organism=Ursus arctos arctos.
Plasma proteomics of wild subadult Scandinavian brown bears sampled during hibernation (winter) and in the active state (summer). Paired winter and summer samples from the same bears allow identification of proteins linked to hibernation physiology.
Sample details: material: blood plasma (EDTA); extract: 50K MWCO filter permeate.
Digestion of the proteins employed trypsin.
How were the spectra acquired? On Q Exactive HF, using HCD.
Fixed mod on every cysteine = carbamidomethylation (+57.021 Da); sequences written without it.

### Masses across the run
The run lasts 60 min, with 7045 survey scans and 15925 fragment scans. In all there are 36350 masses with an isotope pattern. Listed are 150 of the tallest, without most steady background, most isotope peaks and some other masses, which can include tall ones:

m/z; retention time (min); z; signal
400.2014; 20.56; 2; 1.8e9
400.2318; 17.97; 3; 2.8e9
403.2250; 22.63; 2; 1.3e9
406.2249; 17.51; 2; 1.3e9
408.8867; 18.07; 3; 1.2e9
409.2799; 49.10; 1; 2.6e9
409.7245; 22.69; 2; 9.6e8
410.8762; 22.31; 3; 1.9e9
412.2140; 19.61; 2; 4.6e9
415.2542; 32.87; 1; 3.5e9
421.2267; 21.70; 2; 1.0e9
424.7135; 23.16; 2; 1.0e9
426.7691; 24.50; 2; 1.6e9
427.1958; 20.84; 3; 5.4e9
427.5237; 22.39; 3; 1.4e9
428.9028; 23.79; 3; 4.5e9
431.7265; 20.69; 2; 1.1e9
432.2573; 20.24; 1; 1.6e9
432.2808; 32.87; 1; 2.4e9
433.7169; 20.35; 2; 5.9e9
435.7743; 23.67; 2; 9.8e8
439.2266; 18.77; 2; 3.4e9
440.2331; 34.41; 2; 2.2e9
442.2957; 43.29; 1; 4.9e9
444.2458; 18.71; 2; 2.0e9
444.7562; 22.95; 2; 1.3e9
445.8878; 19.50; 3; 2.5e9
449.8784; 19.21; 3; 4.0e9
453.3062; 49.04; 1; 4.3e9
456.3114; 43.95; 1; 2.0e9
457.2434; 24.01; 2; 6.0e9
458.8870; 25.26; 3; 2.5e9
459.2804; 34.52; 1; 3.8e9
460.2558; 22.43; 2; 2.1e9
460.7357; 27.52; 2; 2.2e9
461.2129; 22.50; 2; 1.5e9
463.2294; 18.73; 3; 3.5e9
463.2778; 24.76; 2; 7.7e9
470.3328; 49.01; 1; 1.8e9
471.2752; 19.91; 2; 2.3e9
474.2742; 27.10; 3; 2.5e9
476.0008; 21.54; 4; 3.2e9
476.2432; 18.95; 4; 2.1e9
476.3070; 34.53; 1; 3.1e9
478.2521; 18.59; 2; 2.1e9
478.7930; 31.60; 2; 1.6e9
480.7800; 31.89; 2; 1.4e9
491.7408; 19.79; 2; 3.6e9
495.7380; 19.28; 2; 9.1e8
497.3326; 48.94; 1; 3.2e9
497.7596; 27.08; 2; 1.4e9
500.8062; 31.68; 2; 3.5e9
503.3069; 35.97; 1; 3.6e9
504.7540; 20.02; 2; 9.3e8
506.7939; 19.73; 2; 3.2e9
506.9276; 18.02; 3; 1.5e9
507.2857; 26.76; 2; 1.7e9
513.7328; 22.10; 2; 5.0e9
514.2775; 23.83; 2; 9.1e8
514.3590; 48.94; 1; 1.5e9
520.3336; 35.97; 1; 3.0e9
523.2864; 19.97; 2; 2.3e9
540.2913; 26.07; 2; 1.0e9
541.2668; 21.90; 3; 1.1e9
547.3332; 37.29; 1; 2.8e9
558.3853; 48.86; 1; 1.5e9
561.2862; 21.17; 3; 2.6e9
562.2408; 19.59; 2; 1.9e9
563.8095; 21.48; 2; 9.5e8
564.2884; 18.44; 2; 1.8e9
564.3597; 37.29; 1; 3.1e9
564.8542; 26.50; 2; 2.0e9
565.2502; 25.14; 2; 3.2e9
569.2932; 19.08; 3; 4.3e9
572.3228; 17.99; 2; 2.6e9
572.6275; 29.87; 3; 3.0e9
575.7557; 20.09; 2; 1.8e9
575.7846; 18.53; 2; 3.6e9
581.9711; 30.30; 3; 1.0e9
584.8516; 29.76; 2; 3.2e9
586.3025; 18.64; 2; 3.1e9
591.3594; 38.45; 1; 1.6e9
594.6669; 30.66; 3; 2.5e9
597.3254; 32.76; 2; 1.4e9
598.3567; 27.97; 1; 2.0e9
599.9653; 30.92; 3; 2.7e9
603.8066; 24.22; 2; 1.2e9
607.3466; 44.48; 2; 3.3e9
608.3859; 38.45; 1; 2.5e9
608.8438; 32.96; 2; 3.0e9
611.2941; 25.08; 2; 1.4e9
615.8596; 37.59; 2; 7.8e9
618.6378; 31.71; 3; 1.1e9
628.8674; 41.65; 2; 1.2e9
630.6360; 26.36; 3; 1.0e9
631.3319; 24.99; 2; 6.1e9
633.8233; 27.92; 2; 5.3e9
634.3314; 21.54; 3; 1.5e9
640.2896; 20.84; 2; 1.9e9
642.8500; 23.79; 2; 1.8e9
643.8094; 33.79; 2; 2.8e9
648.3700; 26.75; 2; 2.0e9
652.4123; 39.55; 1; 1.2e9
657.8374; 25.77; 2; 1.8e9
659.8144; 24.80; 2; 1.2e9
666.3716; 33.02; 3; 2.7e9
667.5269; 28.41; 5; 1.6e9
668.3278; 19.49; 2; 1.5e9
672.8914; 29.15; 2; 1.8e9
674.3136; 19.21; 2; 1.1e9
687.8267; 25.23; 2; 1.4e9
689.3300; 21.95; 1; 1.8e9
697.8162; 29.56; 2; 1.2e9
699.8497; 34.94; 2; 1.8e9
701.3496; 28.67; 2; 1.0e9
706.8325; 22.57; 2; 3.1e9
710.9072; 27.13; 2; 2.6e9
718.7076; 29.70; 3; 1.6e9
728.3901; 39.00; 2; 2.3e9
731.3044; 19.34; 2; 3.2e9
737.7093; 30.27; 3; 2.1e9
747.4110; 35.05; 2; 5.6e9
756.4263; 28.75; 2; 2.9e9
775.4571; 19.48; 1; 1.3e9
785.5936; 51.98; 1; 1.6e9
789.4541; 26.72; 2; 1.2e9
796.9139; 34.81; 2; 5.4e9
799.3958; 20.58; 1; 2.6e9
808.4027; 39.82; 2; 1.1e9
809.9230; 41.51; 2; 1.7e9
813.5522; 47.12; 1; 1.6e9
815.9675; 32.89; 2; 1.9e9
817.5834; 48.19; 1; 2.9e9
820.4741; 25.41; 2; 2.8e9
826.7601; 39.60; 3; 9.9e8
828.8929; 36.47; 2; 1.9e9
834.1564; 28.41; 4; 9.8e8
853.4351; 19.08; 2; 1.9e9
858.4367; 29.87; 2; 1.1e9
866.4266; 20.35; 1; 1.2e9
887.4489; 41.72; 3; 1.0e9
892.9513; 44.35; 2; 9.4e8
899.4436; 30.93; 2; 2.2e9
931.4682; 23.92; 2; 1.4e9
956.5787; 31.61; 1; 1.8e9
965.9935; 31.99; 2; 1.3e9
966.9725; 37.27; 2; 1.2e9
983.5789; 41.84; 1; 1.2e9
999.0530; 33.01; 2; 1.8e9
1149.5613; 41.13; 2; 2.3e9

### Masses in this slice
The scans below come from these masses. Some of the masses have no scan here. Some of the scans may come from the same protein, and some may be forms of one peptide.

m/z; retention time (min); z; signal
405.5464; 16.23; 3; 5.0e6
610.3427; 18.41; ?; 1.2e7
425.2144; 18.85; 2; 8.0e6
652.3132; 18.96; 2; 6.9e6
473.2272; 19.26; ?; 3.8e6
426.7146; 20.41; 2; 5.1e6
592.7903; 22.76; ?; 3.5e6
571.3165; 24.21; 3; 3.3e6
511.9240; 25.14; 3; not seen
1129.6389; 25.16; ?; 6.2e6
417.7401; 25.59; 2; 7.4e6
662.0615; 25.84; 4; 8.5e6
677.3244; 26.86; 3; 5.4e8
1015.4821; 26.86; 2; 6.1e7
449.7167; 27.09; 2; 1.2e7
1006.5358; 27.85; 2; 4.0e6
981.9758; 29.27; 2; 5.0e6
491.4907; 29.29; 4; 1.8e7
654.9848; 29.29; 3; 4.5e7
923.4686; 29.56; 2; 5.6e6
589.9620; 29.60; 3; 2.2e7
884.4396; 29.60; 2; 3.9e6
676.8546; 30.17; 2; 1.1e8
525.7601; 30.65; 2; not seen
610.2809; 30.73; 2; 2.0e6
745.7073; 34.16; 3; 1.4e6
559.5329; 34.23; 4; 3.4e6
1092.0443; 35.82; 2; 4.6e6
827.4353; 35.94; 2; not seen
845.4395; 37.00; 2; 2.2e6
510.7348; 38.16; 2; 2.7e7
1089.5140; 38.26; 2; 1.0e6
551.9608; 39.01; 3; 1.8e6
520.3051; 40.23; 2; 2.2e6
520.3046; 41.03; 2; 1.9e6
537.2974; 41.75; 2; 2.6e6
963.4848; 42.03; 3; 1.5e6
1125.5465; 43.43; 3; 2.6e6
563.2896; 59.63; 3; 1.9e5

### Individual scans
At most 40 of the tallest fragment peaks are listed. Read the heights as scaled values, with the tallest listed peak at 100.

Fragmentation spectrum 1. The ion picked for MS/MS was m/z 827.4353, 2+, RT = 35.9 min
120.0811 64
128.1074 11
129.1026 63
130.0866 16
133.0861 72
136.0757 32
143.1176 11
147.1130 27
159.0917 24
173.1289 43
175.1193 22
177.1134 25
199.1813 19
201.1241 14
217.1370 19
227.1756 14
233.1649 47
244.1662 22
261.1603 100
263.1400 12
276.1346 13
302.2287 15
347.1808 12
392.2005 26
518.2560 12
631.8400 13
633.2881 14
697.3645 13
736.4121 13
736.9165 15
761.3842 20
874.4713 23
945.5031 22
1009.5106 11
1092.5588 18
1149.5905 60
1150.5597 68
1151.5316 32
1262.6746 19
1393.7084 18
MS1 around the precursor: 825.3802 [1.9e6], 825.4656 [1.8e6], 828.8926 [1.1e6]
Assignments:
mz,ion
120.0811,immonium F
129.1026,y1-H2O
130.0866,y1-NH3
147.1130,y1
233.1649,a2
261.1603,b2
276.1346,internal GFA
392.2005,b3
518.2560,y4
631.8400,y11^2
633.2881,y5
697.3645,b12^2
761.3842,y6
874.4713,y7
945.5031,y8
1092.5588,y9
1149.5905,y10
1262.6746,y11
1393.7084,b12
Candidate: IFMLGFALKDEQNK
Confidence: very strong
Other contenders: n/a
From: a variant or close relative of Alpha-1-acid glycoprotein (LOC103680130, A0A384DLK6, Ursus maritimus)

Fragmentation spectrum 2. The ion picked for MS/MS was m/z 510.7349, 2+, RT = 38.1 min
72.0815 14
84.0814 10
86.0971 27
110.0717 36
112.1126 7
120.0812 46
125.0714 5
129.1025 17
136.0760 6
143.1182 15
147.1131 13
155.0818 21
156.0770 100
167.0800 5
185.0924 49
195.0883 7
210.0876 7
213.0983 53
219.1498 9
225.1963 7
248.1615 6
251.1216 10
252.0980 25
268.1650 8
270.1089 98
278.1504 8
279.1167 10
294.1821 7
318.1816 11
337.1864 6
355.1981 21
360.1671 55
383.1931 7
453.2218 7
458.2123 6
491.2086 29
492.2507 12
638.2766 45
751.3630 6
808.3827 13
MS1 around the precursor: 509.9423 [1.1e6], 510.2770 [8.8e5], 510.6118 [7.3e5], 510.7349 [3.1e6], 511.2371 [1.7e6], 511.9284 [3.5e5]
Assignments:
mz,ion
86.0971,immonium L/I
110.0717,immonium H
120.0812,immonium F
155.0818,internal PG
156.0770,y1
185.0924,a2
195.0883,y2-H2O
213.0983,y2
251.1216,internal FM-CO
252.0980,b3-H2O
268.1650,internal PGI
270.1089,b3
279.1167,internal FM
318.1816,internal GIF
355.1981,a4
360.1671,y3
383.1931,b4
453.2218,y8^2
491.2086,y4
638.2766,y5
751.3630,y6
Candidate: DPGIFMFGH
Confidence: very strong
Other contenders: n/a
From: a variant or close relative of Alpha-1-acid glycoprotein (LOC103680130, A0A384DLK6, Ursus maritimus)

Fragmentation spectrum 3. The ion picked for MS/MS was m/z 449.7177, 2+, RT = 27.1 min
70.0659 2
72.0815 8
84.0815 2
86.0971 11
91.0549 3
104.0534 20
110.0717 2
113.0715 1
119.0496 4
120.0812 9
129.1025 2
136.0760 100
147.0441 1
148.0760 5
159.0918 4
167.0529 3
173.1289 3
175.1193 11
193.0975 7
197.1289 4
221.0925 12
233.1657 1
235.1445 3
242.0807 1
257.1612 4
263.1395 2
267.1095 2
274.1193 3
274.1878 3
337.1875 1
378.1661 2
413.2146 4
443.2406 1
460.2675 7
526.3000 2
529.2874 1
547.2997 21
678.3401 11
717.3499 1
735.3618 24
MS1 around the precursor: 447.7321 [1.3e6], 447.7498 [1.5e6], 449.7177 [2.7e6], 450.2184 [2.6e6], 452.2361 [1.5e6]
Assignments:
mz,ion
72.0815,immonium V
104.0534,immonium M
136.0760,immonium Y
159.0918,immonium W
175.1193,y1
193.0975,a2
221.0925,b2
257.1612,y2-NH3
274.1193,internal SW
274.1878,y2
443.2406,y3-NH3
460.2675,y3
529.2874,y4-H2O
547.2997,y4
678.3401,y5
717.3499,y6-H2O
735.3618,y6
Candidate: YGMSWVR
Confidence: very strong
Other contenders: n/a
From: Ig-like domain-containing protein (A0A452Q8Q7, Ursus americanus)

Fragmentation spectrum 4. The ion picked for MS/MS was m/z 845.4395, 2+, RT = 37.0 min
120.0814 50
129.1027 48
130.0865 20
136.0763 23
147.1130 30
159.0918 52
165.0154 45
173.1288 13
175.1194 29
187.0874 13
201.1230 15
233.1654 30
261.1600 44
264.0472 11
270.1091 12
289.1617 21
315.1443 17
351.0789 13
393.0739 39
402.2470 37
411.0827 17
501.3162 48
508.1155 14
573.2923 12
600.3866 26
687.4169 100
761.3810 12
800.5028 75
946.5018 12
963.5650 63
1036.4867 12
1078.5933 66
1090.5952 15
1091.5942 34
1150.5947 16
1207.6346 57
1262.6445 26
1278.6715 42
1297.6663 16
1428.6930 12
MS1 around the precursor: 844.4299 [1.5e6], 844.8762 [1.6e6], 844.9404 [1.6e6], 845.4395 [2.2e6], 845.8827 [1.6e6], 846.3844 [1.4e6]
Assignments:
mz,ion
120.0814,immonium F
129.1027,y1-H2O
130.0865,y1-NH3
147.1130,y1
159.0918,immonium W
315.1443,b3
1091.5942,y9
1262.6445,y11
Candidate: GAWLGNVQQEFEALK
Confidence: very weak
Other contenders: SYENLLGREAREPR - very weak
From: Angiopoietin like 8 (ANGPTL8, A0A452RER1, Ursus americanus), if the peptide is right

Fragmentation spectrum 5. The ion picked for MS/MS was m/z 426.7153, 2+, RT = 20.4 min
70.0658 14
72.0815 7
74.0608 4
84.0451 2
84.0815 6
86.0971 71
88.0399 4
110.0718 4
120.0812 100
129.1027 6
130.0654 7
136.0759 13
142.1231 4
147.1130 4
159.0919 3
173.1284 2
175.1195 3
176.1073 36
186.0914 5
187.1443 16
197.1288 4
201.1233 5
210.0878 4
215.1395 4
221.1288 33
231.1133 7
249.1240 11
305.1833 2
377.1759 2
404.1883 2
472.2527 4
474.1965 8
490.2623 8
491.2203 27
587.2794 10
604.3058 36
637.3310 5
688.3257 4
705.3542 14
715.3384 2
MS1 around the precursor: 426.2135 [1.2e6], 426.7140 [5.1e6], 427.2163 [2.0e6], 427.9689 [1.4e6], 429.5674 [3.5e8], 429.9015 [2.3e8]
Assignments:
mz,ion
74.0608,immonium T
86.0971,immonium L/I
88.0399,immonium D
120.0812,immonium F
173.1284,internal IS-CO
187.1443,internal TI-CO
197.1288,internal TI-H2O
201.1233,internal IS
215.1395,internal TI
221.1288,a2
231.1133,b2-H2O
249.1240,b2
404.1883,y3
472.2527,internal ISRD
474.1965,y4-NH3
491.2203,y4
587.2794,y5-NH3
604.3058,y5
688.3257,y6-NH3
705.3542,y6
Candidate: FTISRDN
Confidence: very strong
Other contenders: n/a
From: Ig-like domain-containing protein (A0A452Q8Q7, Ursus americanus)

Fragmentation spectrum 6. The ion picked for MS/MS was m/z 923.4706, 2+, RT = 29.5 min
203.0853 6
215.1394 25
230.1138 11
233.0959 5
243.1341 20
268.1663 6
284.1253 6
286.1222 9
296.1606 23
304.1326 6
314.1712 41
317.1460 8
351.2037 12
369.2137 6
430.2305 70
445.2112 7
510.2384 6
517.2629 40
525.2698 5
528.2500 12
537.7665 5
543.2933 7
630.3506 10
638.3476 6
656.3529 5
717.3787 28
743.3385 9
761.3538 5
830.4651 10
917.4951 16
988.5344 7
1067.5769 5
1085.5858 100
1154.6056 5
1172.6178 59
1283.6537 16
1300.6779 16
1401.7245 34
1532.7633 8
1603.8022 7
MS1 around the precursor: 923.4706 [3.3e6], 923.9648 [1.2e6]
Assignments:
mz,ion
203.0853,internal AM
215.1394,a2
230.1138,internal TQ
233.0959,internal MT
243.1341,b2
284.1253,internal PGE
286.1222,internal AMT-H2O
296.1606,b3-H2O
304.1326,internal AMT
314.1712,b3
317.1460,internal TQS
369.2137,internal PASL
430.2305,y4
445.2112,b4
517.2629,y5
528.2500,b5-H2O
543.2933,y11^2
630.3506,y6
717.3787,y7
743.3385,b7-H2O
761.3538,b7
830.4651,y8
917.4951,y9
988.5344,y10
1067.5769,y11-H2O
1085.5858,y11
1154.6056,y12-H2O
1172.6178,y12
1283.6537,y13-NH3
1300.6779,y13
1401.7245,y14
1532.7633,y15
1603.8022,y16
Candidate: EIAMTQSPASLSLSPGEK
Confidence: moderate
Other contenders: n/a

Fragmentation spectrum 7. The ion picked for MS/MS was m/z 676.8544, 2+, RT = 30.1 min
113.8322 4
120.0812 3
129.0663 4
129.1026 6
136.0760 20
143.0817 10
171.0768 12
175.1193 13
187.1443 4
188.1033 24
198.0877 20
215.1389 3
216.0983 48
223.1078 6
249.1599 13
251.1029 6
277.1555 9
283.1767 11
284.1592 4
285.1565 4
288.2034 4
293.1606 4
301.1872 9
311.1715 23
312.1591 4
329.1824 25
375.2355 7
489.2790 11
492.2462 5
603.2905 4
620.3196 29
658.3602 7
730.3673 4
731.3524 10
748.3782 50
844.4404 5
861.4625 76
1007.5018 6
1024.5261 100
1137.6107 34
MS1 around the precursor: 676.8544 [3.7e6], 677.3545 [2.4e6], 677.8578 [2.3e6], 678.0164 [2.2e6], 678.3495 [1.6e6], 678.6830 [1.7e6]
Assignments:
mz,ion
136.0760,immonium Y
175.1193,y1
187.1443,internal TL-CO
188.1033,a2
198.0877,b2-H2O
215.1389,internal TL
216.0983,b2
249.1599,internal LY-CO
277.1555,internal LY
288.2034,y2
301.1872,a3
311.1715,b3-H2O
312.1591,b3-NH3
329.1824,b3
375.2355,y3
489.2790,y4
492.2462,b4
603.2905,y5-NH3
620.3196,y5
730.3673,y6-H2O
731.3524,y6-NH3
748.3782,y6
844.4404,y7-NH3
861.4625,y7
1007.5018,y8-NH3
1024.5261,y8
1137.6107,y9
Candidate: NTLYLQMNSLR
Confidence: very strong
Other contenders: n/a
From: Ig-like domain-containing protein (A0A452Q8Q7, Ursus americanus)

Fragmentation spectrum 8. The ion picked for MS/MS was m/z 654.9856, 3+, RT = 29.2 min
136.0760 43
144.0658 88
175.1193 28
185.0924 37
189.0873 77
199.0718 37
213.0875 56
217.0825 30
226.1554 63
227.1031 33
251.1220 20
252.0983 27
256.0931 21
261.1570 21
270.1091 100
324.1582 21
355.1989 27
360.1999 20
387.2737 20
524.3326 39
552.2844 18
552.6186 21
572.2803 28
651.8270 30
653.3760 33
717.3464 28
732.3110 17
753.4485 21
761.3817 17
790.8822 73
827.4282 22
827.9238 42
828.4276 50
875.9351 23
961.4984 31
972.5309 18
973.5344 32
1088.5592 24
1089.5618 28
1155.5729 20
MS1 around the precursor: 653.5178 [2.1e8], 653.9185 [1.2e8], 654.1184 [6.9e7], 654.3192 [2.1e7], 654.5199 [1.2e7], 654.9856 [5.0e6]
Assignments:
mz,ion
185.0924,a2
213.0875,b2
251.1220,y4-NH3^2
252.0983,b3-H2O
261.1570,y2
270.1091,b3
651.8270,y11^2
717.3464,y12^2
761.3817,y6
790.8822,y13^2
875.9351,y15^2
961.4984,y8
1155.5729,y10
Candidate: DPGIFMFGHSLKDEQNK
Confidence: very strong
Other contenders: n/a
From: a variant or close relative of Alpha-1-acid glycoprotein (LOC103680130, A0A384DLK6, Ursus maritimus)

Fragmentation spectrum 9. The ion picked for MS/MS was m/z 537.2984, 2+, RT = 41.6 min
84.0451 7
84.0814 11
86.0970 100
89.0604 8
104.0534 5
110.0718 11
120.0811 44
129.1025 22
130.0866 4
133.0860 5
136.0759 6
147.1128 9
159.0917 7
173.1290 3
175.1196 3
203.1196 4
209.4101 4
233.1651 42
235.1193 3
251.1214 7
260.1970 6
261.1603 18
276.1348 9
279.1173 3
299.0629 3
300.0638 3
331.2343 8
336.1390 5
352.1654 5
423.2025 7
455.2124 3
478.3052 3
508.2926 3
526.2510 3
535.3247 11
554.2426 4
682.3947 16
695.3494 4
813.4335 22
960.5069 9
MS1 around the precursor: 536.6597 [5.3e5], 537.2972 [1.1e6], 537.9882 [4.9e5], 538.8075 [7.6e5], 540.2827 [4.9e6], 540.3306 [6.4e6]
Assignments:
mz,ion
84.0814,immonium K-NH3
86.0970,immonium L/I
104.0534,immonium M
120.0811,immonium F
129.1025,y1-H2O
130.0866,y1-NH3
147.1128,y1
233.1651,a2
251.1214,internal FM-CO
260.1970,y2
261.1603,b2
276.1348,internal GFA
279.1173,internal FM
331.2343,y3
336.1390,internal MFG
352.1654,internal FGF
423.2025,internal FGFA
478.3052,y4
535.3247,y5
682.3947,y6
813.4335,y7
960.5069,y8
Candidate: IFMFGFALK
Confidence: very strong
Other contenders: n/a
From: Alpha-1-acid glycoprotein (LOC103680130, A0A384DLK6, Ursus maritimus)

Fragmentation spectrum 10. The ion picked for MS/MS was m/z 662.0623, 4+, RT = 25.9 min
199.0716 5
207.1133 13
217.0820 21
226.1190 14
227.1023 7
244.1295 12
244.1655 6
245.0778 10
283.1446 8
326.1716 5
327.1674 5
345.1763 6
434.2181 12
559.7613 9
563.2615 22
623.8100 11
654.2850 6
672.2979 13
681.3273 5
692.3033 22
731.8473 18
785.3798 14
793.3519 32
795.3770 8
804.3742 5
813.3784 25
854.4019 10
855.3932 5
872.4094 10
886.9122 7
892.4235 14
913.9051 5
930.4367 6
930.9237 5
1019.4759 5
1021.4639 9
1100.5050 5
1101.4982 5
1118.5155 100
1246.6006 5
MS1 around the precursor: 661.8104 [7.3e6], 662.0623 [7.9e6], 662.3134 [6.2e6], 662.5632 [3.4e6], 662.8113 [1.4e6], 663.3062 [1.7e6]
Assignments:
mz,ion
217.0820,a2
227.1023,internal PE
244.1295,internal DK
245.0778,b2
326.1716,internal PEV
327.1674,internal TDK-H2O
345.1763,internal TDK
434.2181,y3
559.7613,y9^2
563.2615,y4
623.8100,y10^2
654.2850,b6-H2O
672.2979,b6
681.3273,y11^2
692.3033,y5
731.8473,y12^2
785.3798,b7
793.3519,y6
804.3742,y13-H2O^2
813.3784,y13^2
854.4019,b8-H2O
855.3932,b8-NH3
872.4094,b8
886.9122,y14^2
892.4235,y7
930.4367,y15^2
1019.4759,b9
1021.4639,y8
1100.5050,y9-H2O
1101.4982,y9-NH3
1118.5155,y9
1246.6006,y10
Candidate: DEQNKGLSFYTDKPEVTEEQMR isolated at M+1
Confidence: very strong
Other contenders: n/a
From: Alpha-1-acid glycoprotein (LOC103680130, A0A384DLK6, Ursus maritimus)

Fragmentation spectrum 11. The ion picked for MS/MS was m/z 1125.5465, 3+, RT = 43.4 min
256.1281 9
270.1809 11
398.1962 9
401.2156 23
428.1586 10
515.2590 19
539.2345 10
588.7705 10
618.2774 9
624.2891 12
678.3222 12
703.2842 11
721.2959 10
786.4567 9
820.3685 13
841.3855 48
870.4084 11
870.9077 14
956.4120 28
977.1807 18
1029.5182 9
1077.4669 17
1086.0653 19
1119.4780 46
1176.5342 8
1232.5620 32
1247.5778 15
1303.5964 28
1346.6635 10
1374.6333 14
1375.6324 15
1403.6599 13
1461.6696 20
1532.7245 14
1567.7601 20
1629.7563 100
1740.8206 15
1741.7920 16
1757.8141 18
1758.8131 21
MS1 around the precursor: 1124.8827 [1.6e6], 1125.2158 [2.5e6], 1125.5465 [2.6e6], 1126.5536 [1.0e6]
Assignments:
mz,ion
256.1281,internal PAS
270.1809,internal VAV
401.2156,y3
428.1586,b4-H2O
515.2590,y4
678.3222,y5
703.2842,b7-H2O
721.2959,b7
820.3685,b8
841.3855,y6
870.4084,y15-H2O^2
870.9077,y15-H2O^2 M+1
956.4120,y7
1077.4669,b10
1119.4780,y8
1176.5342,b11
1232.5620,y9
1247.5778,b12
1303.5964,y10
1374.6333,y11
1375.6324,y11 M+1
1403.6599,b14
1461.6696,y12
1629.7563,y14
1757.8141,y15
1758.8131,y15 M+1
Candidate: ECVGFGAVQEVAVGLVQPASAALYDYYNPER isolated at M+2
Confidence: very strong
Other contenders: n/a
From: Complement C4-A isoform X1 (C4A, A0A8M1H0V4, Ursus maritimus)

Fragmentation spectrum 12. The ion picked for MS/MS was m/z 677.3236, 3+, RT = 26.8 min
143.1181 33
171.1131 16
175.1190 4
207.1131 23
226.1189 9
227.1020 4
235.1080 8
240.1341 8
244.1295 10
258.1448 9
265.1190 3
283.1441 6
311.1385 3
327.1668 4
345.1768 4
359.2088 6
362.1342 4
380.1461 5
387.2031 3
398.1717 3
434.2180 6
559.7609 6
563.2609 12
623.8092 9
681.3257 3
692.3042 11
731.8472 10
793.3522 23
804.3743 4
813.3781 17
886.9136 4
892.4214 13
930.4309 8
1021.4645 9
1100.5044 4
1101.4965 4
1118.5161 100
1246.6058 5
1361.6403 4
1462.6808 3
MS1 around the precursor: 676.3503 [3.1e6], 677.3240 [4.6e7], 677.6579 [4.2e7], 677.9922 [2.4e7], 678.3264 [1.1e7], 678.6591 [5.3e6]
Assignments:
mz,ion
143.1181,a2
171.1131,b2
175.1190,y1
207.1131,internal SF-CO
227.1020,internal PE
235.1080,internal SF
240.1341,b3-H2O
244.1295,internal DK
258.1448,b3
265.1190,internal YT
283.1441,internal FY-CO
311.1385,internal FY
327.1668,internal TDK-H2O
345.1768,internal TDK
362.1342,internal YTD-H2O
380.1461,internal YTD
387.2031,b4-H2O
398.1717,internal SFY
434.2180,y3
559.7609,y9^2
563.2609,y4
623.8092,y10^2
681.3257,y11^2
692.3042,y5
731.8472,y12^2
793.3522,y6
804.3743,y13-H2O^2
813.3781,y13^2
886.9136,y14^2
892.4214,y7
930.4309,y15^2
1021.4645,y8
1100.5044,y9-H2O
1101.4965,y9-NH3
1118.5161,y9
1246.6058,y10
1361.6403,y11
1462.6808,y12
Candidate: GLSFYTDKPEVTEEQMR
Confidence: very strong
Other contenders: n/a
From: Alpha-1-acid glycoprotein (LOC103680130, A0A384DLK6, Ursus maritimus)

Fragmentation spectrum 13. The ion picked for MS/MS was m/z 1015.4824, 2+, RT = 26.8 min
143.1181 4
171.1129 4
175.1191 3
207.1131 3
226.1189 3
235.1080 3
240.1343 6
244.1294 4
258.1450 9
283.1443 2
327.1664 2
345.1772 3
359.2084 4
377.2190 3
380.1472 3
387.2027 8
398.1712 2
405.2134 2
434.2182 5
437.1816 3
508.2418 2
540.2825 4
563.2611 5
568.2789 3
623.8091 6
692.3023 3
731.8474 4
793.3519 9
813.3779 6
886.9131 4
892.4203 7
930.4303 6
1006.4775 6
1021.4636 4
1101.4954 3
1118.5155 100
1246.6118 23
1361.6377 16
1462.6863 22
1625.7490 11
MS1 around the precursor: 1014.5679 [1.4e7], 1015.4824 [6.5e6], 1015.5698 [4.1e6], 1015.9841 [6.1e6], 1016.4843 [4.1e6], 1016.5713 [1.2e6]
The same neutral mass as scan 12, at another charge and at about the same time. The peaks in common include that scan's y10, y10^2, y11, y12, y12^2, y13^2, y14^2 and y15^2.
Assignments:
mz,ion
143.1181,a2
171.1129,b2
175.1191,y1
207.1131,internal SF-CO
235.1080,internal SF
240.1343,b3-H2O
244.1294,internal DK
258.1450,b3
327.1664,internal TDK-H2O
345.1772,internal TDK
377.2190,a4
380.1472,internal YTD
387.2027,b4-H2O
398.1712,internal SFY
405.2134,b4
434.2182,y3
508.2418,internal YTDK
540.2825,a5
563.2611,y4
568.2789,b5
623.8091,y10^2
692.3023,y5
731.8474,y12^2
793.3519,y6
813.3779,y13^2
886.9131,y14^2
892.4203,y7
930.4303,y15^2
1006.4775,precursor-H2O^2
1021.4636,y8
1101.4954,y9-NH3
1118.5155,y9
1246.6118,y10
1361.6377,y11
1462.6863,y12
1625.7490,y13
Candidate: GLSFYTDKPEVTEEQMR
Confidence: very strong
Other contenders: n/a
From: Alpha-1-acid glycoprotein (LOC103680130, A0A384DLK6, Ursus maritimus)

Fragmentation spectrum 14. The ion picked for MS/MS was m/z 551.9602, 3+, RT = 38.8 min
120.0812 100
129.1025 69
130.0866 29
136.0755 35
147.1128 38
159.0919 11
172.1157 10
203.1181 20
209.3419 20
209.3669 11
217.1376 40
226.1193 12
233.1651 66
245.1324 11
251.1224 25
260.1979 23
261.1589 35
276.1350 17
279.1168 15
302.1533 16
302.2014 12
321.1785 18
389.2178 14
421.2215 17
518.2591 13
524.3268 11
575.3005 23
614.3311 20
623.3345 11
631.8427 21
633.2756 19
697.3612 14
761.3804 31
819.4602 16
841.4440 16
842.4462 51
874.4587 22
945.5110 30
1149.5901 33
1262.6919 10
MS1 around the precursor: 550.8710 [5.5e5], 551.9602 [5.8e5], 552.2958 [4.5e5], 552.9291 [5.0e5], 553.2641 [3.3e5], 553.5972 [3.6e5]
The same neutral mass as scan 1, in a different charge state, but 3 min later. Shared peaks include scan 1's y4, y5, y6, y7, y8, y10, y11 and y11^2.
Assignments:
mz,ion
120.0812,immonium F
129.1025,y1-H2O
130.0866,y1-NH3
147.1128,y1
217.1376,internal ML-CO
233.1651,a2
245.1324,internal ML
251.1224,y4-NH3^2
261.1589,b2
276.1350,internal GFA
279.1168,internal FM
302.1533,internal MLG
389.2178,y3
518.2591,y4
575.3005,y10^2
623.3345,y11-NH3^2
631.8427,y11^2
633.2756,y5
697.3612,b12^2
761.3804,y6
874.4587,y7
945.5110,y8
1149.5901,y10
1262.6919,y11
Candidate: IFMLGFALKDEQNK
Confidence: very strong
Other contenders: n/a
From: a variant or close relative of Alpha-1-acid glycoprotein (LOC103680130, A0A384DLK6, Ursus maritimus)

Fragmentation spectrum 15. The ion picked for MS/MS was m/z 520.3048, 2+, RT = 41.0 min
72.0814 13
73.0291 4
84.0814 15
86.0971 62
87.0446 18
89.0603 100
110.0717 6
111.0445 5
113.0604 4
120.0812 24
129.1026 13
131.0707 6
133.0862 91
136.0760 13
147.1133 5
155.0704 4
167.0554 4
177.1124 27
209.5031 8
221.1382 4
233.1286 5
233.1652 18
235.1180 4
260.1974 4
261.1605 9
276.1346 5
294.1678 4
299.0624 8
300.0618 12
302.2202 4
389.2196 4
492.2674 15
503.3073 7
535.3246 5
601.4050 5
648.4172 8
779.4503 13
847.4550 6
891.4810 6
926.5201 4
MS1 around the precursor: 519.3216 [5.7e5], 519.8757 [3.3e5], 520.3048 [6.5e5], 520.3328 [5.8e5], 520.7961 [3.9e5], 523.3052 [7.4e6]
Against scan 1, the neutral mass is about 614.26 Da lighter. Shared peaks include scan 1's b2 and y1. Shifted by that mass: scan 1's y10 to 535.3246 (y5 here).
Assignments:
mz,ion
84.0814,immonium K-NH3
86.0971,immonium L/I
120.0812,immonium F
129.1026,y1-H2O
147.1133,y1
233.1652,a2
260.1974,y2
261.1605,b2
276.1346,internal GFA
389.2196,internal LGFA
535.3246,y5
779.4503,y7
926.5201,y8
Candidate: IFMLGFALK
Confidence: very strong
Other contenders: n/a
From: a variant or close relative of Alpha-1-acid glycoprotein (LOC103680130, A0A384DLK6, Ursus maritimus)

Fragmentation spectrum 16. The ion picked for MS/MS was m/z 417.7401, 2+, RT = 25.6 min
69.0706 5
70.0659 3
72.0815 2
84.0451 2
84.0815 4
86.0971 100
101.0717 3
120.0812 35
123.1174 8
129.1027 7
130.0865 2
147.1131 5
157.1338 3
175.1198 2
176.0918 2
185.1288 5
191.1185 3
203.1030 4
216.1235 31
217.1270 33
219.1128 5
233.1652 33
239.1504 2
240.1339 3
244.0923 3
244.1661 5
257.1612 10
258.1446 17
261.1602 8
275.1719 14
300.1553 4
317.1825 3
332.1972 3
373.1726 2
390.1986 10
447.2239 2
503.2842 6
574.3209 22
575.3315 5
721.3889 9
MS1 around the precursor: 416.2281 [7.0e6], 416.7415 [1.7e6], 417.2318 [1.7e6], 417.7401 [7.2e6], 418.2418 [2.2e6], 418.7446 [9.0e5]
Assignments:
mz,ion
84.0451,immonium Q-NH3
84.0815,immonium K-NH3
86.0971,immonium L/I
101.0717,immonium Q
120.0812,immonium F
129.1027,y1-H2O
130.0865,y1-NH3
147.1131,y1
157.1338,internal AL-CO
185.1288,internal AL
191.1185,internal FA-CO
219.1128,internal FA
233.1652,a2
244.0923,internal DQ
257.1612,y2-H2O
258.1446,y2-NH3
261.1602,b2
275.1719,y2
300.1553,internal ALD
332.1972,b3
373.1726,y3-NH3
390.1986,y3
447.2239,internal FALD
503.2842,y4
574.3209,y5
721.3889,y6
Candidate: IFALDQK
Confidence: very strong
Other contenders: n/a
From: Complement C4-A isoform X1 (C4A, A0A8M1H0V4, Ursus maritimus)

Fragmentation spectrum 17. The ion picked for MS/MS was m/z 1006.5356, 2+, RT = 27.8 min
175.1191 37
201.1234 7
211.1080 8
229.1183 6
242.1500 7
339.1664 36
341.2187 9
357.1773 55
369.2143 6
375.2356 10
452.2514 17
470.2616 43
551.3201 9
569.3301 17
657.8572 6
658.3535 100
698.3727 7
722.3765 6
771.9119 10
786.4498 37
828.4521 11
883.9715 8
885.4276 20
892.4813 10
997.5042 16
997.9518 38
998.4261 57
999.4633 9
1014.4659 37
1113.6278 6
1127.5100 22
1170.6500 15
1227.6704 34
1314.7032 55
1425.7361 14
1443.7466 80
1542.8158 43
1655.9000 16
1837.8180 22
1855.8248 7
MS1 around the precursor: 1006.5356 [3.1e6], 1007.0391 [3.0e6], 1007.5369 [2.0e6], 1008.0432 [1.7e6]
Assignments:
mz,ion
175.1191,y1
201.1234,a2
211.1080,b2-H2O
229.1183,b2
242.1500,internal QL
339.1664,b3-H2O
341.2187,internal VQL
357.1773,b3
375.2356,y3
452.2514,b4-H2O
470.2616,b4
551.3201,b5-H2O
569.3301,b5
657.8572,y13^2
698.3727,b6
722.3765,y14^2
771.9119,y15^2
828.4521,y16^2
883.9715,y17-NH3^2
892.4813,y17^2
1227.6704,y12
1314.7032,y13
1425.7361,y14-H2O
1443.7466,y14
1542.8158,y15
1655.9000,y16
Candidate: EVQLVESEGDLVKPGGSLR
Confidence: strong
Other contenders: n/a
From: a variant or close relative of Ig-like domain-containing protein (A0A452Q8Q7, Ursus americanus)

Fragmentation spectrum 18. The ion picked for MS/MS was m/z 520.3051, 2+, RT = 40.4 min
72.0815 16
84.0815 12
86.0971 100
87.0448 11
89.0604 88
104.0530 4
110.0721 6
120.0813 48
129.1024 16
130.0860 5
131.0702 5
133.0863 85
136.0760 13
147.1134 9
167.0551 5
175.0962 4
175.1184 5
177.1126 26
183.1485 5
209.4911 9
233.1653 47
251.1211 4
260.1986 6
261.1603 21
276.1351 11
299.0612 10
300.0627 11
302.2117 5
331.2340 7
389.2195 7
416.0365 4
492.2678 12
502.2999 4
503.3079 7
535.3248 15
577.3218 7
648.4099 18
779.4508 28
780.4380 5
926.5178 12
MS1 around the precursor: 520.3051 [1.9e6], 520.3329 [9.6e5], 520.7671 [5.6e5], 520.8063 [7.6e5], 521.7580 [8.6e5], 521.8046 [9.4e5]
Same precursor as scan 15. Shared peaks include scan 15's b2, y1, y2, y5, y7 and y8.
Assignments:
mz,ion
84.0815,immonium K-NH3
86.0971,immonium L/I
104.0530,immonium M
120.0813,immonium F
129.1024,y1-H2O
130.0860,y1-NH3
147.1134,y1
233.1653,a2
260.1986,y2
261.1603,b2
276.1351,internal GFA
331.2340,y3
389.2195,internal LGFA
535.3248,y5
648.4099,y6
779.4508,y7
926.5178,y8
Candidate: IFMLGFALK
Confidence: very strong
Other contenders: n/a
From: a variant or close relative of Alpha-1-acid glycoprotein (LOC103680130, A0A384DLK6, Ursus maritimus)

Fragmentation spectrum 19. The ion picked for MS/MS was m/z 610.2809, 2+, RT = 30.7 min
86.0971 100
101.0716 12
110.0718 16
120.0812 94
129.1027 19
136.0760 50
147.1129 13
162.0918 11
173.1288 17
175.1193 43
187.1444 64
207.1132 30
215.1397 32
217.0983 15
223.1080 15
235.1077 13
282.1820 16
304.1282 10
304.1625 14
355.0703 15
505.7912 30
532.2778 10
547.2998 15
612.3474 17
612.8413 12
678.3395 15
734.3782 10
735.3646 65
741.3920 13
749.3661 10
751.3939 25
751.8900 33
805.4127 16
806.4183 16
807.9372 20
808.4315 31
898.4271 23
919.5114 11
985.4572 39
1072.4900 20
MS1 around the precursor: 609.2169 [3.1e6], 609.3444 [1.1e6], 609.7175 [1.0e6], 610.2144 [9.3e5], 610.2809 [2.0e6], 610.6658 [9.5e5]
Compared with scan 3, the neutral mass is about 321.13 Da heavier. Shared peaks include scan 3's y1, y4, y5 and y6.
Assignments:
mz,ion
120.0812,immonium F
136.0760,immonium Y
175.1193,y1
207.1132,a2
217.0983,b2-H2O
235.1077,b2
304.1282,b3-H2O
547.2998,y4
678.3395,y5
735.3646,y6
898.4271,y7
985.4572,y8
1072.4900,y9
Candidate: FSSYGMSWVR
Confidence: very strong
Other contenders: n/a
From: Ig-like domain-containing protein (A0A452Q8Q7, Ursus americanus)

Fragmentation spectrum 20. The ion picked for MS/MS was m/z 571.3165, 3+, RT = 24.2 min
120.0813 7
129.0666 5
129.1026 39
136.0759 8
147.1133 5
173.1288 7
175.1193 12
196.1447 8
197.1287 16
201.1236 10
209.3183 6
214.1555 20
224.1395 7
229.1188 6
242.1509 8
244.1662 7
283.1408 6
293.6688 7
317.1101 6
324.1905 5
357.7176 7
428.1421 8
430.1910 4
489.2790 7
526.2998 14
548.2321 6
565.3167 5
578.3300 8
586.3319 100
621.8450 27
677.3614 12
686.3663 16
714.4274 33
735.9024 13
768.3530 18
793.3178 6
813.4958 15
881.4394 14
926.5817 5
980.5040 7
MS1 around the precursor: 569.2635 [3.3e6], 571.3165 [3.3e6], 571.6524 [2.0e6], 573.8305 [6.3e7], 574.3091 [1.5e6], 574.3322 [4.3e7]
Assignments:
mz,ion
173.1288,internal SL-CO
175.1193,y1
201.1236,internal SL
214.1555,a2
224.1395,b2-H2O
229.1188,internal VE
242.1509,b2
293.6688,y6^2
317.1101,internal SGGD
324.1905,b3-NH3
357.7176,y7^2
489.2790,y5
565.3167,precursor-H2O^3
578.3300,y12^2
586.3319,y6
621.8450,y13^2
677.3614,y14-H2O^2
686.3663,y14^2
714.4274,y7
735.9024,y15^2
768.3530,b8-H2O
813.4958,y8
881.4394,b9-H2O
926.5817,y9
980.5040,b10-H2O
Candidate: QLVESGGDLVKPGGSLR
Confidence: very strong
Other contenders: n/a
From: Ig-like domain-containing protein (A0A452Q8Q7, Ursus americanus)

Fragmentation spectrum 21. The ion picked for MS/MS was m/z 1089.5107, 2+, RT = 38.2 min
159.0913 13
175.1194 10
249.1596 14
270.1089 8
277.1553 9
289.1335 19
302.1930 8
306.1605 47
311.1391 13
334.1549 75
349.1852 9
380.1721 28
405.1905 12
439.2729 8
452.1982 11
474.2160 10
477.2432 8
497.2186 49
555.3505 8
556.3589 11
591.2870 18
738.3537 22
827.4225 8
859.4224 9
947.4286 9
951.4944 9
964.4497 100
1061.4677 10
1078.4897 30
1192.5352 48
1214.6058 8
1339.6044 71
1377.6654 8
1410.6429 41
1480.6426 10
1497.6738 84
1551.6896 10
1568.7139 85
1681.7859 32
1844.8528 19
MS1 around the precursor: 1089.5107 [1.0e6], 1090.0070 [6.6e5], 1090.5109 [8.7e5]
Assignments:
mz,ion
159.0913,immonium W
175.1194,y1
249.1596,internal YI-CO
277.1553,internal YI
306.1605,a2
311.1391,internal FY
334.1549,b2
349.1852,y3
477.2432,y4
497.2186,b3
591.2870,y5
738.3537,y6
947.4286,y8-NH3
964.4497,y8
1061.4677,y9-NH3
1078.4897,y9
1192.5352,y10
1339.6044,y11
1410.6429,y12
1480.6426,y13-NH3
1497.6738,y13
1551.6896,y14-NH3
1568.7139,y14
1681.7859,y15
1844.8528,y16
Candidate: WFYIASAFNNPEFNQSSR
Confidence: very strong
Other contenders: n/a
From: Alpha-1-acid glycoprotein (LOC103680130, A0A384DLK6, Ursus maritimus)

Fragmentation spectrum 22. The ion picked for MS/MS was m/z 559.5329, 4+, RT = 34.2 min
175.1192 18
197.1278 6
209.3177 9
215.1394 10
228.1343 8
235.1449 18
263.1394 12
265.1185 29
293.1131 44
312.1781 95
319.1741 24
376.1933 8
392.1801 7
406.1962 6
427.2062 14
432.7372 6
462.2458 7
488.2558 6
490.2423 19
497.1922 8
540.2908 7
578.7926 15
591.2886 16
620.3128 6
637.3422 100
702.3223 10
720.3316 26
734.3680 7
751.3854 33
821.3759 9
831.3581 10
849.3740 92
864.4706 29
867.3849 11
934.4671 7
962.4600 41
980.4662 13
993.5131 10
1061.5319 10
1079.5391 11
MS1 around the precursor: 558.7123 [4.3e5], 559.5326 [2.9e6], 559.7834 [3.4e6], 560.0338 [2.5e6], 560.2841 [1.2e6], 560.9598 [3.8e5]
Assignments:
mz,ion
175.1192,y1
228.1343,internal LN
235.1449,internal VY-CO
263.1394,internal VY
265.1185,internal YE-CO
293.1131,internal YE
312.1781,y2
319.1741,y5^2
376.1933,y6^2
392.1801,internal VYE
406.1962,internal YEL
427.2062,y3
432.7372,y7^2
488.2558,y8-H2O^2
490.2423,b5-H2O
540.2908,y4
578.7926,y9^2
591.2886,b6-H2O
620.3128,y5-NH3
637.3422,y5
720.3316,b7-H2O
751.3854,y6
849.3740,b8-H2O
864.4706,y7
867.3849,b8
980.4662,b9
993.5131,y8
1061.5319,b10-H2O
1079.5391,b10
Candidate: EGAIHTEEIVYELNPLDHR
Confidence: very strong
Other contenders: n/a
From: Complement C4-A isoform X1 (C4A, A0A8M1H0V4, Ursus maritimus)

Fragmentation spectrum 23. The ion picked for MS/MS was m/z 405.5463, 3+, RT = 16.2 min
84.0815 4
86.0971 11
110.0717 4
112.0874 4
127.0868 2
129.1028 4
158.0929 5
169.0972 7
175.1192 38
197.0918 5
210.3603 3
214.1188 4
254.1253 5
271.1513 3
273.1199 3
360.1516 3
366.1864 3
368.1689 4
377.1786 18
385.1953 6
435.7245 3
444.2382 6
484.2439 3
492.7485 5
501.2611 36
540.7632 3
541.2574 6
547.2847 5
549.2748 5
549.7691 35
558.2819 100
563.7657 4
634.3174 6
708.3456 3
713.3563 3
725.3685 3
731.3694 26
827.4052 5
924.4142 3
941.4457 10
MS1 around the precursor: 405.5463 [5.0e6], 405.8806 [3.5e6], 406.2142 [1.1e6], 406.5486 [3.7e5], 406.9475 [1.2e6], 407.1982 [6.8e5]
Assignments:
mz,ion
86.0971,immonium L/I
112.0874,immonium R-NH3
158.0929,y1-NH3
175.1192,y1
197.0918,b2-NH3
214.1188,b2
271.1513,internal NR
273.1199,y2-NH3
360.1516,y3-NH3
366.1864,y7^2
377.1786,y3
385.1953,internal NNR
435.7245,y8-NH3^2
444.2382,y8^2
492.7485,y9-NH3^2
501.2611,y9^2
547.2847,y5
549.2748,y10-H2O^2
549.7691,y10-NH3^2
558.2819,y10^2
634.3174,y6
708.3456,b7-NH3
713.3563,y7-H2O
725.3685,b7
731.3694,y7
Candidate: VNNRPSGISDR
Confidence: moderate
Other contenders: n/a

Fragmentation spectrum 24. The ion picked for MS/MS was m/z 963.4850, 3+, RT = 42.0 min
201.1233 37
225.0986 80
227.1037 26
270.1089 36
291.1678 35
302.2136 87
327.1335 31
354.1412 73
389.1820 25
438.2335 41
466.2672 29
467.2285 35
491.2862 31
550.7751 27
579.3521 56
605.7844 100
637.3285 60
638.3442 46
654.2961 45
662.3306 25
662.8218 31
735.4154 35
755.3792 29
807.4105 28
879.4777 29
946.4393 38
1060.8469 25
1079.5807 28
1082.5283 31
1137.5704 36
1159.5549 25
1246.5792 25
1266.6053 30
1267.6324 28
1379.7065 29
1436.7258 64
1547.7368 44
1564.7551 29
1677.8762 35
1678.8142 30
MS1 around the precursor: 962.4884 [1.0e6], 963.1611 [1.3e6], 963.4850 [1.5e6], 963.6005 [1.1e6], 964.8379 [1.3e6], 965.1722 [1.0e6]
Assignments:
mz,ion
201.1233,internal SL
225.0986,b2
291.1678,y3
354.1412,b3
467.2285,b4
491.2862,y5
605.7844,b10^2
638.3442,y6
662.3306,b11^2
879.4777,y8
1082.5283,b9
1137.5704,y10
1266.6053,y11
1267.6324,y22^2
1379.7065,y12
1436.7258,y13
1547.7368,y14-NH3
1564.7551,y14
1677.8762,y15
Candidate: SHELHLNNHQIQGLEEELQFSLGSK isolated at M+1
Confidence: very strong
Other contenders: n/a
From: Complement C4-A isoform X1 (C4A, A0A8M1H0V4, Ursus maritimus)

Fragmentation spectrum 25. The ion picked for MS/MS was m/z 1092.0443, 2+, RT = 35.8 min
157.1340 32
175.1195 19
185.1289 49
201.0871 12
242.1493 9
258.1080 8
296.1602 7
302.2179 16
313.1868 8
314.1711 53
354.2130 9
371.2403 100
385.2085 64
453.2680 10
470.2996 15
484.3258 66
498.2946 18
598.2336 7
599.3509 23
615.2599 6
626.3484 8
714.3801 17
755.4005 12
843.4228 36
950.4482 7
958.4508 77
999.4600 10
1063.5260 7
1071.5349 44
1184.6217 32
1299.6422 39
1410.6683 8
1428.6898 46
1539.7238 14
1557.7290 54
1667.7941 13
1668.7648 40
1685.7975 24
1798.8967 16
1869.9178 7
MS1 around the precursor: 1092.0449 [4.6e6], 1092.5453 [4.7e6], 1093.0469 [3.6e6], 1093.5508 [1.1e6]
Assignments:
mz,ion
157.1340,a2
175.1195,y1
185.1289,b2
201.0871,internal EA
242.1493,internal LQ
258.1080,internal QE
296.1602,b3-H2O
313.1868,internal ALQ
314.1711,b3
354.2130,y3-NH3
371.2403,y3
385.2085,b4
470.2996,a5
484.3258,y4
498.2946,b5
599.3509,y5
626.3484,b6
714.3801,y6
755.4005,b7
843.4228,y7
958.4508,y8
999.4600,b9
1071.5349,y9
1184.6217,y10
1299.6422,y11
1410.6683,y12-H2O
1428.6898,y12
1539.7238,y13-H2O
1557.7290,y13
1667.7941,y14-H2O
1668.7648,y14-NH3
1685.7975,y14
1798.8967,y15
1869.9178,y16
Candidate: ALEALQEEDLIDEDDIPVR
Confidence: very strong
Other contenders: n/a
From: Complement C4-A isoform X1 (C4A, A0A8M1H0V4, Ursus maritimus)

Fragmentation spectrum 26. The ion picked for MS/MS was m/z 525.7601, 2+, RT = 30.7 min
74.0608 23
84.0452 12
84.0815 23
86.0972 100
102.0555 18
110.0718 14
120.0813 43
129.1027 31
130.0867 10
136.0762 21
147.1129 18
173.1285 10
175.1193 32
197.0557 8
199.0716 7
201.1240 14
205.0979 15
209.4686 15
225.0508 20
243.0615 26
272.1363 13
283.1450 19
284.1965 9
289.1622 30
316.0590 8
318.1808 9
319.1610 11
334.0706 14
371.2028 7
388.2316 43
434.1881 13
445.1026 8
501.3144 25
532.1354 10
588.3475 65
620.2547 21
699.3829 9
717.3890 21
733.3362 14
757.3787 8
Assignments:
mz,ion
84.0452,immonium E-H2O
84.0815,immonium K-NH3
86.0972,immonium L/I
102.0555,immonium E
120.0813,immonium F
129.1027,y1-H2O
130.0867,y1-NH3
147.1129,y1
205.0979,b2
284.1965,internal GLL
318.1808,b3
319.1610,y3
434.1881,y4
620.2547,y6
733.3362,y7
Candidate: FGLLGEN[Deamidated]GDK
Confidence: very strong
Other contenders: n/a
From: Complement C4-A isoform X1 (C4A, A0A8M1H0V4, Ursus maritimus)

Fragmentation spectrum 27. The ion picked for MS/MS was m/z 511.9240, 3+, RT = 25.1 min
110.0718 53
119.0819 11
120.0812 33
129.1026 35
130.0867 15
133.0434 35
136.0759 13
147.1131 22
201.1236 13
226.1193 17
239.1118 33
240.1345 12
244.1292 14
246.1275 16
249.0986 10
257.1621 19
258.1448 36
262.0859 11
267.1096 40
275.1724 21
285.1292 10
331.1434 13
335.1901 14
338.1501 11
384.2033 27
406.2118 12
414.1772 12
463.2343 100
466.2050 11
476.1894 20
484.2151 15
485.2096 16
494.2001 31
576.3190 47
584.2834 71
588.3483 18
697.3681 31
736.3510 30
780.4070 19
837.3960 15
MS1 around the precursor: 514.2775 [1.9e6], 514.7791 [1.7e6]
Assignments:
mz,ion
110.0718,immonium H
120.0812,immonium F
129.1026,y1-H2O
130.0867,y1-NH3
133.0434,immonium C(cam)
147.1131,y1
249.0986,internal HE-H2O
257.1621,y2-H2O
258.1448,y2-NH3
262.0859,internal TC
267.1096,internal HE
275.1724,y2
331.1434,internal CIG
384.2033,b3
406.2118,y3
414.1772,internal FHE
463.2343,y4
576.3190,y5
584.2834,b5
697.3681,b6
736.3510,y6
780.4070,b7-H2O
837.3960,y7
Candidate: VFHEAITCIGMQK
Confidence: very strong
Other contenders: n/a
From: Alpha-1-acid glycoprotein (LOC103680130, A0A384DLK6, Ursus maritimus)

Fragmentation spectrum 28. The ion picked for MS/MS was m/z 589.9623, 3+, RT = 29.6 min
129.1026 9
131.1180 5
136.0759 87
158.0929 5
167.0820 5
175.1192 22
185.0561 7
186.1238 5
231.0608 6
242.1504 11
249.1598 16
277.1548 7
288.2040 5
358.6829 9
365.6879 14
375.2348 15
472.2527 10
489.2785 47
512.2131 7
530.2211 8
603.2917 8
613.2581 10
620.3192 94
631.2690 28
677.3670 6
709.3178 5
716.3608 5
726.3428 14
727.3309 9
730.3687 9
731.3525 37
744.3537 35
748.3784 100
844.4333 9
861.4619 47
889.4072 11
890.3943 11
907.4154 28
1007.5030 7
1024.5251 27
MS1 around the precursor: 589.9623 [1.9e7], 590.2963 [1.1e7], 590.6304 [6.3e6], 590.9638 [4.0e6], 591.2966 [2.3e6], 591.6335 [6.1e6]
Against scan 7, this peptide measures about 415.17 Da heavier. Shared peaks include that scan's y1, y2, y3, y4, y5, y6, y7 and y8. Shifted by that mass: that scan's b2 to 631.2690 (b6 here), b3 to 744.3537 (b7 here), b4 to 907.4154 (b8 here).
Assignments:
mz,ion
136.0759,immonium Y
158.0929,y1-NH3
175.1192,y1
186.1238,internal GK
231.0608,b2
242.1504,internal LQ
249.1598,internal LY-CO
277.1548,internal LY
288.2040,y2
365.6879,y6-H2O^2
375.2348,y3
472.2527,y4-NH3
489.2785,y4
512.2131,b5-H2O
530.2211,b5
603.2917,y5-NH3
613.2581,b6-H2O
620.3192,y5
631.2690,b6
716.3608,a7
726.3428,b7-H2O
727.3309,b7-NH3
730.3687,y6-H2O
731.3525,y6-NH3
744.3537,b7
748.3784,y6
844.4333,y7-NH3
861.4619,y7
889.4072,b8-H2O
890.3943,b8-NH3
907.4154,b8
1007.5030,y8-NH3
1024.5251,y8
Candidate: DN[Deamidated]GKNTLYLQMNSLR
Confidence: strong
Other contenders: n/a
From: Ig-like domain-containing protein (A0A452Q8Q7, Ursus americanus)

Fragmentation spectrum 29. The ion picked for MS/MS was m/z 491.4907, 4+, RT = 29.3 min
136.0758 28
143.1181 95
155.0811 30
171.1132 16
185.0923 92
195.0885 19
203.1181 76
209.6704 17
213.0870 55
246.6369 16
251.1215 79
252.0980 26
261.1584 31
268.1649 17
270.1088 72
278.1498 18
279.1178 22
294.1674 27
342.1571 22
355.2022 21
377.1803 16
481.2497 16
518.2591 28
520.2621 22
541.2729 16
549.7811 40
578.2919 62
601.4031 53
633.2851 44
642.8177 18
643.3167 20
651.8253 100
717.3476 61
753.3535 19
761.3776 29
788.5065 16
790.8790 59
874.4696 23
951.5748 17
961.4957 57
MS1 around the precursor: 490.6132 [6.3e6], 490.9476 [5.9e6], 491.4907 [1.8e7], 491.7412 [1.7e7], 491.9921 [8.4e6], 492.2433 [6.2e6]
Same neutral mass as scan 8, in a different charge state and at about the same time. Recurring here: that scan's b2, b3, y2, y6, y8, y11^2, y12^2 and y13^2.
Assignments:
mz,ion
143.1181,internal GI-CO
155.0811,internal PG
171.1132,internal GI
185.0923,a2
195.0885,internal GH
213.0870,b2
251.1215,y4-NH3^2
252.0980,b3-H2O
261.1584,y2
268.1649,internal PGI
270.1088,b3
279.1178,internal FM
342.1571,internal FGH
481.2497,y8^2
518.2591,y4
541.2729,y9-NH3^2
549.7811,y9^2
578.2919,y10^2
633.2851,y5
642.8177,y11-H2O^2
643.3167,y11-NH3^2
651.8253,y11^2
717.3476,y12^2
761.3776,y6
790.8790,y13^2
874.4696,y7
961.4957,y8
Candidate: DPGIFMFGHSLKDEQNK
Confidence: very strong
Other contenders: n/a
From: a variant or close relative of Alpha-1-acid glycoprotein (LOC103680130, A0A384DLK6, Ursus maritimus)

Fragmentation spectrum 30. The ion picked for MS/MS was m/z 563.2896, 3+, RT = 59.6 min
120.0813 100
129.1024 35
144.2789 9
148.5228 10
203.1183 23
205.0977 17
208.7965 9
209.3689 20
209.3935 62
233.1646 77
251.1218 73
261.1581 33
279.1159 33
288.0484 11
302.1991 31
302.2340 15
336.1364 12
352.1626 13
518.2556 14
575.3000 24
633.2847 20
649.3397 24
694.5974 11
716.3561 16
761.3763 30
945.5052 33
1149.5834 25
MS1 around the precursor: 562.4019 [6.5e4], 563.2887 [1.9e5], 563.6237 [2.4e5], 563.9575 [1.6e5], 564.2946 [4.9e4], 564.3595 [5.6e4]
Compared with scan 9, the neutral mass is about 614.26 Da heavier. Recurring here: scan 9's b2. Moved by the same mass: scan 9's y1 to 761.3763 (y6 here), y3 to 945.5052 (y8 here), y5 to 1149.5834 (y10 here).
Assignments:
mz,ion
120.0813,immonium F
129.1024,y1-H2O
205.0977,internal FG
233.1646,a2
251.1218,y4-NH3^2
261.1581,b2
279.1159,internal FM
336.1364,internal MFG
352.1626,internal FGF
518.2556,y4
575.3000,y10^2
633.2847,y5
761.3763,y6
945.5052,y8
1149.5834,y10
Candidate: IFMFGFALKDEQNK
Confidence: strong
Other contenders: n/a
From: Alpha-1-acid glycoprotein (LOC103680130, A0A384DLK6, Ursus maritimus)

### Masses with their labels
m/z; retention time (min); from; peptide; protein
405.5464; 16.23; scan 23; VNNRPSGISDR (uncertain); -
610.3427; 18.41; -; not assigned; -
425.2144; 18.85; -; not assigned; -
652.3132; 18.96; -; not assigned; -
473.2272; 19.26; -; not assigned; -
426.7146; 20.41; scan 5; FTISRDN; Ig-like domain-containing protein (A0A452Q8Q7)
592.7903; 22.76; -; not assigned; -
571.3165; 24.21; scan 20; QLVESGGDLVKPGGSLR; Ig-like domain-containing protein (A0A452Q8Q7)
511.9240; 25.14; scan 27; VFHEAITCIGMQK; Alpha-1-acid glycoprotein (A0A384DLK6)
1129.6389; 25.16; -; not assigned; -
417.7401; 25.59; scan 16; IFALDQK; C4A
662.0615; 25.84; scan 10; DEQNKGLSFYTDKPEVTEEQMR isolated at M+1; Alpha-1-acid glycoprotein (A0A384DLK6)
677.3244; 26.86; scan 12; GLSFYTDKPEVTEEQMR; Alpha-1-acid glycoprotein (A0A384DLK6)
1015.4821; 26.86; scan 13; GLSFYTDKPEVTEEQMR; Alpha-1-acid glycoprotein (A0A384DLK6)
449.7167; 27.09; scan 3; YGMSWVR; Ig-like domain-containing protein (A0A452Q8Q7)
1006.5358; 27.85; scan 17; EVQLVESEGDLVKPGGSLR; a variant or close relative of Ig-like domain-containing protein (A0A452Q8Q7)
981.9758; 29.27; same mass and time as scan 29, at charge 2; DPGIFMFGHSLKDEQNK; a variant or close relative of Alpha-1-acid glycoprotein (A0A384DLK6)
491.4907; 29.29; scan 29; DPGIFMFGHSLKDEQNK; a variant or close relative of Alpha-1-acid glycoprotein (A0A384DLK6)
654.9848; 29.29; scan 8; DPGIFMFGHSLKDEQNK; a variant or close relative of Alpha-1-acid glycoprotein (A0A384DLK6)
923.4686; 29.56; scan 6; EIAMTQSPASLSLSPGEK (uncertain); -
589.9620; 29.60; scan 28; DN[Deamidated]GKNTLYLQMNSLR; Ig-like domain-containing protein (A0A452Q8Q7)
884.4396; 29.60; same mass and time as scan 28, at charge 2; DN[Deamidated]GKNTLYLQMNSLR; Ig-like domain-containing protein (A0A452Q8Q7)
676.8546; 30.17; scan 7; NTLYLQMNSLR; Ig-like domain-containing protein (A0A452Q8Q7)
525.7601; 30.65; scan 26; FGLLGEN[Deamidated]GDK; C4A
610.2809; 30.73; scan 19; FSSYGMSWVR; Ig-like domain-containing protein (A0A452Q8Q7)
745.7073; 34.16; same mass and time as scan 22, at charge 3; EGAIHTEEIVYELNPLDHR; C4A
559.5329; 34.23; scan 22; EGAIHTEEIVYELNPLDHR; C4A
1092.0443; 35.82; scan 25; ALEALQEEDLIDEDDIPVR; C4A
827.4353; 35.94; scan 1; IFMLGFALKDEQNK; a variant or close relative of Alpha-1-acid glycoprotein (A0A384DLK6)
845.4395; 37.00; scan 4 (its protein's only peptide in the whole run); GAWLGNVQQEFEALK (only a guess); ANGPTL8, if the peptide is right (rests on one peptide)
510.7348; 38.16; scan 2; DPGIFMFGH; a variant or close relative of Alpha-1-acid glycoprotein (A0A384DLK6)
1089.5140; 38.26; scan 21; WFYIASAFNNPEFNQSSR; Alpha-1-acid glycoprotein (A0A384DLK6)
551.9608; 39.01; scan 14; IFMLGFALKDEQNK; a variant or close relative of Alpha-1-acid glycoprotein (A0A384DLK6)
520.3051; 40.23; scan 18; IFMLGFALK; a variant or close relative of Alpha-1-acid glycoprotein (A0A384DLK6)
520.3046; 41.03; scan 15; IFMLGFALK; a variant or close relative of Alpha-1-acid glycoprotein (A0A384DLK6)
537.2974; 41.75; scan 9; IFMFGFALK; Alpha-1-acid glycoprotein (A0A384DLK6)
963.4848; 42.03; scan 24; SHELHLNNHQIQGLEEELQFSLGSK isolated at M+1; C4A
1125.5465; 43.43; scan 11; ECVGFGAVQEVAVGLVQPASAALYDYYNPER isolated at M+2; C4A
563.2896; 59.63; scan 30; IFMFGFALKDEQNK; Alpha-1-acid glycoprotein (A0A384DLK6)

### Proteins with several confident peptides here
- Scans 1, 2, 8, 9, 10, 12, 13, 14, 15, 18, 21, 27, 29 and 30: 10 peptides of Alpha-1-acid glycoprotein (LOC103680130, A0A384DLK6, Ursus maritimus) or of its close relatives.
- Scans 3, 5, 7, 17, 19, 20 and 28: 7 peptides of Ig-like domain-containing protein (A0A452Q8Q7, Ursus americanus) or of its close relatives.
- Scans 11, 16, 22, 24, 25 and 26: 6 peptides of Complement C4-A isoform X1 (C4A, A0A8M1H0V4, Ursus maritimus). These scans cover residues 160-166, 283-292, 755-773, 934-952, 1339-1363 and 1532-1562 of its 1742 residues.